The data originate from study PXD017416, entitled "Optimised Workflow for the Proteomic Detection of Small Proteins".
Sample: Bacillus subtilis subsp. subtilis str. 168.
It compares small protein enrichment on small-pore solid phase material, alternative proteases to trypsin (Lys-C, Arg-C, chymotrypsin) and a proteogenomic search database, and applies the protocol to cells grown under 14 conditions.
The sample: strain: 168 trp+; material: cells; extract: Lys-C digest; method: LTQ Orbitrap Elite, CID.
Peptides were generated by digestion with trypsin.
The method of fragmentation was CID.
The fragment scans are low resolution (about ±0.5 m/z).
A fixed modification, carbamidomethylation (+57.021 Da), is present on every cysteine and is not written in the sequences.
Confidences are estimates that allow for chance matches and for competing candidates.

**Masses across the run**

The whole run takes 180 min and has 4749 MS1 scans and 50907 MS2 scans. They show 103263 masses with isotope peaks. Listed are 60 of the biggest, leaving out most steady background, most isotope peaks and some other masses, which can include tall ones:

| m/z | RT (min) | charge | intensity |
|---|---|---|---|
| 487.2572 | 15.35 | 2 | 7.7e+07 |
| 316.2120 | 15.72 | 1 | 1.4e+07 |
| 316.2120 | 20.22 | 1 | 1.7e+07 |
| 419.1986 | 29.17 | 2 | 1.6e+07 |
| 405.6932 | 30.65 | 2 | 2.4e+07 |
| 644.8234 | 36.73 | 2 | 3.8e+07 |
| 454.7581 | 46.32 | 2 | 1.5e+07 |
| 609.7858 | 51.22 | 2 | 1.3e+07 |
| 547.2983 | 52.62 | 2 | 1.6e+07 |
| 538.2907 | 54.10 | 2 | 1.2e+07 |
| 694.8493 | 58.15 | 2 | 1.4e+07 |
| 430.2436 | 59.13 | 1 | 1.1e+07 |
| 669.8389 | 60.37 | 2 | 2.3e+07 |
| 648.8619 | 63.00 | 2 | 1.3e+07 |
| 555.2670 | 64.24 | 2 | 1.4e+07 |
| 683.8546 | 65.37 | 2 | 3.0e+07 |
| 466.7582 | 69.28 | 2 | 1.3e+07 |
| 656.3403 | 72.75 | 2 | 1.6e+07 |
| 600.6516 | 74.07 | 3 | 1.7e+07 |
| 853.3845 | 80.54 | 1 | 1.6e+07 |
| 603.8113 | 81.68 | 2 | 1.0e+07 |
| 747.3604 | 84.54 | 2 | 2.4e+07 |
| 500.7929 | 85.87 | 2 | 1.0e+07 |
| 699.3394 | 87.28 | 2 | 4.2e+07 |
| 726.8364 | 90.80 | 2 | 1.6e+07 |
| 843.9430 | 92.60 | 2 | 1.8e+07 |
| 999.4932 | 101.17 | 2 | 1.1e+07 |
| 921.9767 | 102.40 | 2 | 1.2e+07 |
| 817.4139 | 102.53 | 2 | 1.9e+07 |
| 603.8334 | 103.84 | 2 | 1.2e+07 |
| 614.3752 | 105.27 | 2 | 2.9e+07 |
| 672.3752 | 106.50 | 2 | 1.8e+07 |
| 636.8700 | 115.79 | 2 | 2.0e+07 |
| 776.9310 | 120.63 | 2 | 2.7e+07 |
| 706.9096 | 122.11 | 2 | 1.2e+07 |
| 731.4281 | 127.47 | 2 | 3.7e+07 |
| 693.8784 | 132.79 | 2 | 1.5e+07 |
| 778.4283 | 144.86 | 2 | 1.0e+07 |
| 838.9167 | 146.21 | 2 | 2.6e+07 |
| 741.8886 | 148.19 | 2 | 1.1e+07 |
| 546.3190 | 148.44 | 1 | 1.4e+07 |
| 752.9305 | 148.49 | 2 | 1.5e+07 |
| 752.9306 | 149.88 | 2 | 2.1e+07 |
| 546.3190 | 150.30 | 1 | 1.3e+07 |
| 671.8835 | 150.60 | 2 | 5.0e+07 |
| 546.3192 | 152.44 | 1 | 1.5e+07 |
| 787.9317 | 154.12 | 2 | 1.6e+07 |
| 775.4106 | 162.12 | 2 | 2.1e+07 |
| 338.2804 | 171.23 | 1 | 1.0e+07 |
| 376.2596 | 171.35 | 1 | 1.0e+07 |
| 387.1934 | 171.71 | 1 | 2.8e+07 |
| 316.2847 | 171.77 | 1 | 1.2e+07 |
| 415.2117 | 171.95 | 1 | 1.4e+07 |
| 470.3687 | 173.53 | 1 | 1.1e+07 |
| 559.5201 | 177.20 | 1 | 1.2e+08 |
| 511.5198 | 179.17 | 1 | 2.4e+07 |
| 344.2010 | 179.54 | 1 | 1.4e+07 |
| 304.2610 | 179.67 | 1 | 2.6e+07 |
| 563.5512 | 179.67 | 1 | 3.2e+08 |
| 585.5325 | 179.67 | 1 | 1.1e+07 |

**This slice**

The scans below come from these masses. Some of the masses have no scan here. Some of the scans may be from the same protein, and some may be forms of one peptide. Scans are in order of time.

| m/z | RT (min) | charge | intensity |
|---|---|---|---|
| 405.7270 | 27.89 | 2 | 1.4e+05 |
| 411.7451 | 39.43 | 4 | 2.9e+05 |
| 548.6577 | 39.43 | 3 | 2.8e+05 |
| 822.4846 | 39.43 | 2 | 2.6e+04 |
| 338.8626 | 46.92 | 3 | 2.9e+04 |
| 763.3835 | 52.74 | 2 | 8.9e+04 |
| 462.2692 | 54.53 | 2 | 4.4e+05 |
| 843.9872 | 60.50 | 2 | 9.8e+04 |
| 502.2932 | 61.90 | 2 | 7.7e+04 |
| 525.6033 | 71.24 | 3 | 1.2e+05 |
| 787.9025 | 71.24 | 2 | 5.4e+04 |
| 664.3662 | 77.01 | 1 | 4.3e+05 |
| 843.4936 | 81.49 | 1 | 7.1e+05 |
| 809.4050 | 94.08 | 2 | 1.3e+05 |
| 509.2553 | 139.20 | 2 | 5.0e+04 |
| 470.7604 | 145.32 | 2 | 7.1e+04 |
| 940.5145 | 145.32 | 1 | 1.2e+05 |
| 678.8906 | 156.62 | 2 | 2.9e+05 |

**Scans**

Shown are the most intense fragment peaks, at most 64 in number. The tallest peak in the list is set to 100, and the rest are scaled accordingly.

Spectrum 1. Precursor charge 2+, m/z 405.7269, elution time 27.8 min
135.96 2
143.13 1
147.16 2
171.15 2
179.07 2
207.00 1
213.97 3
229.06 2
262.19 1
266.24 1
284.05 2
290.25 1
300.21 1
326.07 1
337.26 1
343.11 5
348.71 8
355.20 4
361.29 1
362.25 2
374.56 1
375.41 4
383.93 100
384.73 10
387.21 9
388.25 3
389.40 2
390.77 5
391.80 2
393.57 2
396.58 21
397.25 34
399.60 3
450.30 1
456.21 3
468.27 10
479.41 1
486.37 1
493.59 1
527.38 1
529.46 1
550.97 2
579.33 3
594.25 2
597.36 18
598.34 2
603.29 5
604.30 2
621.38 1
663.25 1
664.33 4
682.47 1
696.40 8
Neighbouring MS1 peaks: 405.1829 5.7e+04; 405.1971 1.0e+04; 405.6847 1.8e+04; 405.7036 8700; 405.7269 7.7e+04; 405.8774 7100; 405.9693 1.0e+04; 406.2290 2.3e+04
Marked peaks:
147.16,y1
284.05,y2
355.20,y3
468.27,y4
597.36,y5
696.40,y6
348.71,y6++
213.97,b2
343.11,b3
456.21,b4
664.33,b6
579.33,y5-H2O
396.58,precursor-H2O++
598.34,y5 M+1
Hits:
* (+43.01)-AVEIAHK [high, 90%]
Source protein: tRNA hydroxylation protein P2 (trhP2, O32035)

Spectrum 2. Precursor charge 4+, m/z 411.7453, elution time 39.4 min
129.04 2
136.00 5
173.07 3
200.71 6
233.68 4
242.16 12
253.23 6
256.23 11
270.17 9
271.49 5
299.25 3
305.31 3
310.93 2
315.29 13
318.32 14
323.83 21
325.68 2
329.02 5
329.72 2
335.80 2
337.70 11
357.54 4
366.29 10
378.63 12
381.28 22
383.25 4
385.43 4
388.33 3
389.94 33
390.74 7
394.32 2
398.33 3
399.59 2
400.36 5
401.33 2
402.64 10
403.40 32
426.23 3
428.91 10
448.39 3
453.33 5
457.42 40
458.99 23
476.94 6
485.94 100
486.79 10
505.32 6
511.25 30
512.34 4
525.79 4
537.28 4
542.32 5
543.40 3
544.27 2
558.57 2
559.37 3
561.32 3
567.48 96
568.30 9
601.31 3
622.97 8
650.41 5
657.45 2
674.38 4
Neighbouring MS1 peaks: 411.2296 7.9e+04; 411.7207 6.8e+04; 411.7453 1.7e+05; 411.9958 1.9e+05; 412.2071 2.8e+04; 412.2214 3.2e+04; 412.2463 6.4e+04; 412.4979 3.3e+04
Marked peaks:
542.32,y5
428.91,y8++
457.42,y9++
485.94,y10++
567.48,y11++
378.63,y11+++
458.99,y13+++
270.17,b2
383.25,b3
511.25,b4
256.23,b4++
674.38,b5
337.70,b5++
242.16,a2 or y2-H2O
366.29,b3-NH3 or b6++
136.00,imm Y
512.34,b4 M+1
Hits:
* LRIQYGGSVKPANIK [very high, 99%]
Source protein: Triosephosphate isomerase (tpiA, P27876)

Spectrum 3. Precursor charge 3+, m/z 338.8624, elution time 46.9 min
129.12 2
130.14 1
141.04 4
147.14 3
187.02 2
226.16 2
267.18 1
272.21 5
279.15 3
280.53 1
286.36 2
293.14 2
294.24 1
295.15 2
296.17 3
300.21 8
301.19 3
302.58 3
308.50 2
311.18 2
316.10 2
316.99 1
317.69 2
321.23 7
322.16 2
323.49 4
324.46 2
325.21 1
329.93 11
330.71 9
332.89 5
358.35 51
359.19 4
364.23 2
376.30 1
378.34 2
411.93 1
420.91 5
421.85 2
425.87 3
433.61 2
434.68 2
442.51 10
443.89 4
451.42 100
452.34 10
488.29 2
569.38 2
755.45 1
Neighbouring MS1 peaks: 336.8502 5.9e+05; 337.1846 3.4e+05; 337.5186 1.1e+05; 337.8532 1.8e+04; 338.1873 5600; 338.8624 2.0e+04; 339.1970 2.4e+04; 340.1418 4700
Marked peaks:
147.14,y1
358.35,y6++
451.42,y7++
300.21,b2
286.36,b4++
329.93,b5++
434.68,b7++
129.12,y1-H2O
442.51,y7-H2O++
272.21,a2
Hits:
* LWDRSPLK [very high, 99%]
Source protein: Uncharacterized peptidase YuxL (yuxL, P39839)

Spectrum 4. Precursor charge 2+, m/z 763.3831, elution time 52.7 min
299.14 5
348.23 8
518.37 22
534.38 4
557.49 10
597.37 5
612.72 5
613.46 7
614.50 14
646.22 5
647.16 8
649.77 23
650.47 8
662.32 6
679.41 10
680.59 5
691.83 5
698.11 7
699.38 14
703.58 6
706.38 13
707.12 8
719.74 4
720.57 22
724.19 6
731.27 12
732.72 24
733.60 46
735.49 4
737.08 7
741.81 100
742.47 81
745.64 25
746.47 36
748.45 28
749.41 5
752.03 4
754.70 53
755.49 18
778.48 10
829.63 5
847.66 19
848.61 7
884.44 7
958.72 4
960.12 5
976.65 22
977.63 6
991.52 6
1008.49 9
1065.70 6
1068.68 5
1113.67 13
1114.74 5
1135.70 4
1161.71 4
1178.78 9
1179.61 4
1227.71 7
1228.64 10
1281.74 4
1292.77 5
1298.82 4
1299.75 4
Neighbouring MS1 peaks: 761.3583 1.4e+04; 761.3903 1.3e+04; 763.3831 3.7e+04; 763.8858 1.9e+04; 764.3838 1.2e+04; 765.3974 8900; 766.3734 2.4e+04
Marked peaks:
348.23,y3
518.37,y5
748.45,y7
847.66,y8
976.65,y9
1113.67,y10
557.49,y10++
1227.71,y11
614.50,y11++
1298.82,y12
649.77,y12++
706.38,y13++
299.14,b3
679.41,b6
778.48,b7
1008.49,b9
1065.70,b10
1178.78,b11
1292.77,b12
829.63,y8-H2O
1281.74,y12-NH3
662.32,b6-NH3
991.52,b9-NH3
1161.71,b11-NH3
754.70,precursor-H2O++
680.59,b6 M+1
749.41,y7 M+1
848.61,y8 M+1
977.63,y9 M+1
1114.74,y10 M+1
1179.61,b11 M+1
Hits:
* (+43.01)-AIANHEVTEGINSK [high, 85%]
Source protein: Uncharacterized HTH-type transcriptional regulator YvdT (yvdT, O07001)

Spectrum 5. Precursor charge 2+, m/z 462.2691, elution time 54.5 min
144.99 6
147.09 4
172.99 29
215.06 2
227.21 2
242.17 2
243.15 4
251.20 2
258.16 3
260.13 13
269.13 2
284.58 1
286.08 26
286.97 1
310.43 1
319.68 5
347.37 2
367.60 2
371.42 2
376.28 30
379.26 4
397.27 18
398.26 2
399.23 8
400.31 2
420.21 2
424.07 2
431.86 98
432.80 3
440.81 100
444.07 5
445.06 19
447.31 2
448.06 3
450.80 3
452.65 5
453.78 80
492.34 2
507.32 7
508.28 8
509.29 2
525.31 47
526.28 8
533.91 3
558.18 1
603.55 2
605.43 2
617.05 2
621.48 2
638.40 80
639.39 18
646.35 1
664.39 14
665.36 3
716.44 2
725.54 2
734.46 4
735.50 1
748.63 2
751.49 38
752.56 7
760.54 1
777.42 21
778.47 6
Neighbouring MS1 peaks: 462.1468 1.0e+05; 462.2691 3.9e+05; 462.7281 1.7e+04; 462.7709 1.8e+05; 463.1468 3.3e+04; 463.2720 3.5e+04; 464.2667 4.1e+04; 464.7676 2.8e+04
Marked peaks:
147.09,y1
260.13,y2
397.27,y3
525.31,y4
638.40,y5
319.68,y5++
751.49,y6
376.28,y6++
172.99,b1
286.08,b2
399.23,b3
664.39,b5
777.42,b6
242.17,y2-H2O
243.15,y2-NH3
379.26,y3-H2O
507.32,y4-H2O
508.28,y4-NH3
734.46,y6-NH3
144.99,a1
258.16,a2
398.26,y3 M+1
400.31,b3 M+1
526.28,y4 M+1
639.39,y5 M+1
665.36,b5 M+1
735.50,y6-NH3 M+1
752.56,y6 M+1
778.47,b6 M+1
Hits:
* (+43.01)-EIIQHIK [high, 90%]
Source protein: Uncharacterized protein YusU (yusU, O32187)

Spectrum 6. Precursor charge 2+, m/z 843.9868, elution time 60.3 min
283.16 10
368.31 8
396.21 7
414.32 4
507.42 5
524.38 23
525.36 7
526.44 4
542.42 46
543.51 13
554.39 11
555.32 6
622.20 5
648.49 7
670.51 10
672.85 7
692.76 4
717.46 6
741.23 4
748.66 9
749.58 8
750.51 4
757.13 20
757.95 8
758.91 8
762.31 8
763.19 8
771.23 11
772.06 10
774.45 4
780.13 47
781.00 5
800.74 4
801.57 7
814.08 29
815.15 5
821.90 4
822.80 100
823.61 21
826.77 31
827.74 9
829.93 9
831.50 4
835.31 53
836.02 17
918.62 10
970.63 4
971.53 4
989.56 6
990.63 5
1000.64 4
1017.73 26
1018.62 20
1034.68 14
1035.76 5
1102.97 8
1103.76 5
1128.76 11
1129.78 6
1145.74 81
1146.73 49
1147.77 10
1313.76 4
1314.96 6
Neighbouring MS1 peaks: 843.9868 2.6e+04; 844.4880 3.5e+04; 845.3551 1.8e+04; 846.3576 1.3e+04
Marked peaks:
542.42,y5
670.51,y6
970.63,y10
554.39,b4
717.46,b5
774.45,b6
831.50,b7
918.62,b8
1017.73,b9
1145.74,b10
1313.76,b12
771.23,b14++
524.38,y5-H2O
757.13,y14-H2O++
1000.64,b9-NH3
1128.76,b10-NH3
835.31,precursor-H2O++
543.51,y5 M+1
1018.62,b9 M+1
1129.78,b10-NH3 M+1
1146.73,b10 M+1
Hits:
* (+43.01)-LRIQYGGSVKPANIK [low, 40%]
Source protein: Triosephosphate isomerase (tpiA, P27876), if the peptide is right

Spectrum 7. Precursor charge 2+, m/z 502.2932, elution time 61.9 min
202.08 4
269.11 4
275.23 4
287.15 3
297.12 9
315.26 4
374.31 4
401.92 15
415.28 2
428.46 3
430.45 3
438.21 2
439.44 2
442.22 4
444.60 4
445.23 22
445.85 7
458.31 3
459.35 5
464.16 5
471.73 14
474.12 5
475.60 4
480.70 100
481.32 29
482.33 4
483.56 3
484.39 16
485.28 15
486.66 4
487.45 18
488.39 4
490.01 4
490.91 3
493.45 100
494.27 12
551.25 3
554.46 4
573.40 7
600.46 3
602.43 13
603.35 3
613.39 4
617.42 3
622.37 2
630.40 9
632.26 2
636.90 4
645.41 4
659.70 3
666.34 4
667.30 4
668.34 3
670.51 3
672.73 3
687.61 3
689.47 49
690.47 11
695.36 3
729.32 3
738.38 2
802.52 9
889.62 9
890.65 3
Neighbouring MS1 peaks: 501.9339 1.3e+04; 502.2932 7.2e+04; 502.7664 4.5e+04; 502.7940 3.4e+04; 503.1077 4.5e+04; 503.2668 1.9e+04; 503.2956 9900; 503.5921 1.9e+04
Marked peaks:
275.23,y2
374.31,y3
487.45,y4
602.43,y5
689.47,y6
802.52,y7
401.92,y7++
889.62,y8
445.23,y8++
202.08,b2
315.26,b3
630.40,b6
297.12,b3-H2O
287.15,a3
493.45,precursor-H2O++
488.39,y4 M+1
603.35,y5 M+1
690.47,y6 M+1
890.65,y8 M+1
Hits:
* (+43.01)-ASISDIVKK [high, 85%]
Source protein: Uncharacterized HTH-type transcriptional regulator YvdT (yvdT, O07001)

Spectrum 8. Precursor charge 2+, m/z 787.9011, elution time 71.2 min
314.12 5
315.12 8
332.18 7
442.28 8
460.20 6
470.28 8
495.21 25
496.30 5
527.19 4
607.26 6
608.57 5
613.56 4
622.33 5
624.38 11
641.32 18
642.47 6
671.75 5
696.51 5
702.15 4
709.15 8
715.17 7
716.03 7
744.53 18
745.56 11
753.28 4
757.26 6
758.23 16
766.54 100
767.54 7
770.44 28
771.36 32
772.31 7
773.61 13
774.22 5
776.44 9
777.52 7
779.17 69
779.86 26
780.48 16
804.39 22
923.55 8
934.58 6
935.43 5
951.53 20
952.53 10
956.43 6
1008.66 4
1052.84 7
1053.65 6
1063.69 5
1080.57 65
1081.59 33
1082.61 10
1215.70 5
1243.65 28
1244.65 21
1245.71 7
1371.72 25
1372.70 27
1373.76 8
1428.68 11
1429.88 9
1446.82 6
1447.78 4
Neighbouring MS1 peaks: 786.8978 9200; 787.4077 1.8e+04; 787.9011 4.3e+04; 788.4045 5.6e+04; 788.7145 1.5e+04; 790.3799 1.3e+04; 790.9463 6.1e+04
Marked peaks:
332.18,y3
495.21,y4
771.36,y6
470.28,b4
527.19,b5
641.32,b6
804.39,b7
951.53,b8
1080.57,b9
1243.65,b10
622.33,b10++
1371.72,b11
1428.68,b12
314.12,y3-H2O
315.12,y3-NH3
607.26,y5-NH3
753.28,y6-H2O
442.28,a4
776.44,a7
923.55,a8
1215.70,a10
624.38,y5 or b6-NH3
779.17,precursor-H2O++
779.86,precursor-NH3++
496.30,y4 M+1
642.47,b6 M+1
772.31,y6 M+1
952.53,b8 M+1
1081.59,b9 M+1
1244.65,b10 M+1
1429.88,b12 M+1
Hits:
* RSLIGNYFEYQGK [very high, 99%]
Source protein: tRNA hydroxylation protein P2 (trhP2, O32035)

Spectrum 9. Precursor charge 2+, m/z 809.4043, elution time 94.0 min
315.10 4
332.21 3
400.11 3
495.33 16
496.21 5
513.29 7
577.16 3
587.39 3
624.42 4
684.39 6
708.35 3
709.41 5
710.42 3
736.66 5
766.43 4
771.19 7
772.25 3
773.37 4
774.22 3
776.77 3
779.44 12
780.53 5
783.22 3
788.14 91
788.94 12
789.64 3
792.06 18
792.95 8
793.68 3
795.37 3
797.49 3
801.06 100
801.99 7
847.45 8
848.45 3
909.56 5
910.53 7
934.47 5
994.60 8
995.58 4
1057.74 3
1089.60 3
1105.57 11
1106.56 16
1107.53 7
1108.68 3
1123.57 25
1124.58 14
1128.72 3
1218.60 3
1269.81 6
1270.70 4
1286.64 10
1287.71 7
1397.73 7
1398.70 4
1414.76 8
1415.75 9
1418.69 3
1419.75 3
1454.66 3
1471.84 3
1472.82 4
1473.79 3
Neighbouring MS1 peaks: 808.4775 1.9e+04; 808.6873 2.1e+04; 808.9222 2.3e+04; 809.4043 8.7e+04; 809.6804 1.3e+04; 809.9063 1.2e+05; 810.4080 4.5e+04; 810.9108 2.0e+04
Against scan 8, the neutral mass is about 43.01 Da heavier. Shared peaks include that scan's y3. Shifted by that mass: scan 8's b4 to 513.29, b6 to 684.39, b7 to 847.45, b8 to 994.60, b9 to 1123.57.
Marked peaks:
332.21,y3
624.42,y5
934.47,y7
1218.60,y10
1418.69,y12
400.11,b3
513.29,b4
684.39,b6
847.45,b7
994.60,b8
1123.57,b9
1286.64,b10
1414.76,b11
1471.84,b12
315.10,y3-NH3
1106.56,b9-NH3
1397.73,b11-NH3
1454.66,b12-NH3
495.33,y4 or b4-H2O
1105.57,y9 or b9-H2O
848.45,b7 M+1
995.58,b8 M+1
1107.53,b9-NH3 M+1
1124.58,b9 M+1
1287.71,b10 M+1
1398.70,b11-NH3 M+1
1415.75,b11 M+1
1419.75,y12 M+1
Hits:
* (+43.01)-RSLIGNYFEYQGK [high, 85%]
Source protein: tRNA hydroxylation protein P2 (trhP2, O32035)

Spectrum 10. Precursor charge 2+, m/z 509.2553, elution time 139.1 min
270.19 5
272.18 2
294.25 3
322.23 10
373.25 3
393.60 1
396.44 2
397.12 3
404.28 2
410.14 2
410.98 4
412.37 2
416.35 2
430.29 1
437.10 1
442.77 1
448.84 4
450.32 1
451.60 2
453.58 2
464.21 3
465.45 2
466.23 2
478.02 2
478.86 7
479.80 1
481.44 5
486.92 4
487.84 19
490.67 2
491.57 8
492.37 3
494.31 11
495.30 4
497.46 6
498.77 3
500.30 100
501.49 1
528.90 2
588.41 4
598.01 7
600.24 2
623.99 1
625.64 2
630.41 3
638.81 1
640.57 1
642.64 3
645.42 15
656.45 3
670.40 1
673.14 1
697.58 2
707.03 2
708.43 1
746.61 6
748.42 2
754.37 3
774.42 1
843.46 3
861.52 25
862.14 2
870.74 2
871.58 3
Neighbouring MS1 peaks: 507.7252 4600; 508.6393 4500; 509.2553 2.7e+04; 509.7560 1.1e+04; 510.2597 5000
Marked peaks:
294.25,y2
588.41,y4
645.42,y5
746.61,y6
861.52,y7
272.18,b2
373.25,b3
871.58,b7
412.37,b4-H2O
500.30,precursor-H2O++
Hits:
* (+43.01)-IDTGFFFK [high, 85%]
Source protein: tRNA hydroxylation protein P2 (trhP2, O32035)

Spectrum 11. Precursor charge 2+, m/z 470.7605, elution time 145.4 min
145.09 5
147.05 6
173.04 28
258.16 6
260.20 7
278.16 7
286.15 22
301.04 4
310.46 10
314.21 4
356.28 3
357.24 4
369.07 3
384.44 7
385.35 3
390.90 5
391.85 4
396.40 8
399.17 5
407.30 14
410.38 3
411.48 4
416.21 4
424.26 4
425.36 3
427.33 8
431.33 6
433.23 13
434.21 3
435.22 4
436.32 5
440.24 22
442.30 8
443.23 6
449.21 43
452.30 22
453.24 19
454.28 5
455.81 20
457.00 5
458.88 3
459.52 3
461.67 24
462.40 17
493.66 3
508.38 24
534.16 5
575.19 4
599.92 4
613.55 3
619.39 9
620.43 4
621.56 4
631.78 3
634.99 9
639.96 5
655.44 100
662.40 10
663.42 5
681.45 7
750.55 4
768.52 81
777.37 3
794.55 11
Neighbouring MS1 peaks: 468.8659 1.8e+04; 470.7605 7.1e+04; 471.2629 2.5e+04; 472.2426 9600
Marked peaks:
260.20,y2
407.30,y3
508.38,y4
655.44,y5
768.52,y6
173.04,b1
286.15,b2
433.23,b3
681.45,b5
794.55,b6
750.55,y6-H2O
145.09,a1
258.16,a2
461.67,precursor-H2O++
434.21,b3 M+1
Hits:
* (+43.01)-EIFTFLK [high, 90%]
Source protein: Uncharacterized HTH-type transcriptional regulator YvdT (yvdT, O07001)

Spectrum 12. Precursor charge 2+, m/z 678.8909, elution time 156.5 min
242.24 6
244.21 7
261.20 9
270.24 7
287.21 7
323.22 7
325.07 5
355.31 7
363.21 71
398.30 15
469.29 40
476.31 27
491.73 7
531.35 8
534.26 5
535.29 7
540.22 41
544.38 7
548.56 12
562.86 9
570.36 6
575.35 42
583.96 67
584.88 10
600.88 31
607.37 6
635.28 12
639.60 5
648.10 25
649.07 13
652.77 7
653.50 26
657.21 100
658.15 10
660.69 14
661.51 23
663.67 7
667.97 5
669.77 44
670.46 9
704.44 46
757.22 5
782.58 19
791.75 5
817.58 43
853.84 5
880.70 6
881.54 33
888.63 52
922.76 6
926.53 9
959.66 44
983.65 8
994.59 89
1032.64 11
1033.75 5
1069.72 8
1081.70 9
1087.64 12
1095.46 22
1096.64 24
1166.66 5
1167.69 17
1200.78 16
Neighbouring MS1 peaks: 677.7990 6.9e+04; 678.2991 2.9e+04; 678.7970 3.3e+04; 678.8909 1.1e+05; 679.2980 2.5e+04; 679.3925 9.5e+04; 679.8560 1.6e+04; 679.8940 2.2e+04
Marked peaks:
363.21,y3
476.31,y4
575.35,y5
704.44,y6
817.58,y7
888.63,y8
959.66,y9
1087.64,y10
544.38,y10++
1200.78,y11
600.88,y11++
270.24,b2
398.30,b3
469.29,b4
540.22,b5
653.50,b6
782.58,b7
881.54,b8
994.59,b9
1081.70,b10
1069.72,y10-H2O
242.24,a2
669.77,precursor-H2O++
Hits:
* (+43.01)-ILQAAIEVISEK [high, 90%]
Source protein: Uncharacterized HTH-type transcriptional regulator YvdT (yvdT, O07001)

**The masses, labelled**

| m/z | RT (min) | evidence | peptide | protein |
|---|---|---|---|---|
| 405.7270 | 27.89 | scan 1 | (+43.01)-AVEIAHK | trhP2 |
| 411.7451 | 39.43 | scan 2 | LRIQYGGSVKPANIK | tpiA |
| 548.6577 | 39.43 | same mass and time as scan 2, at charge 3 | LRIQYGGSVKPANIK | tpiA |
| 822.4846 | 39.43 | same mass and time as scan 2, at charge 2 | LRIQYGGSVKPANIK | tpiA |
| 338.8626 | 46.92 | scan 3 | LWDRSPLK | yuxL |
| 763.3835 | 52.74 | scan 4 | (+43.01)-AIANHEVTEGINSK | yvdT |
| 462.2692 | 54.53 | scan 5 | (+43.01)-EIIQHIK | yusU |
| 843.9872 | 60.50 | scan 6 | (+43.01)-LRIQYGGSVKPANIK (only a guess) | tpiA, if the peptide is right |
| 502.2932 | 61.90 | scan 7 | (+43.01)-ASISDIVKK | yvdT |
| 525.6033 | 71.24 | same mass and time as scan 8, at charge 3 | RSLIGNYFEYQGK | trhP2 |
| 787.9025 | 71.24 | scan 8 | RSLIGNYFEYQGK | trhP2 |
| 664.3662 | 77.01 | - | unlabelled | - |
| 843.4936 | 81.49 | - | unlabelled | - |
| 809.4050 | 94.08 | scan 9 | (+43.01)-RSLIGNYFEYQGK | trhP2 |
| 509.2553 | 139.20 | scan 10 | (+43.01)-IDTGFFFK | trhP2 |
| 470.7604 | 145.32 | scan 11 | (+43.01)-EIFTFLK | yvdT |
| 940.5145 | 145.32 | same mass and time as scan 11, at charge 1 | (+43.01)-EIFTFLK | yvdT |
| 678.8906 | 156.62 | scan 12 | (+43.01)-ILQAAIEVISEK | yvdT |

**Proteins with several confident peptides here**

- Scans 1, 8, 9 and 10: 3 peptides of tRNA hydroxylation protein P2 (trhP2, O32035). These scans cover residues 50-56, 174-186 and 298-305 of its 309 residues.
- Scans 4, 7, 11 and 12: 4 peptides of Uncharacterized HTH-type transcriptional regulator YvdT (yvdT, O07001). These scans cover residues 12-23, 28-36, 136-149 and 182-188 of its 194 residues.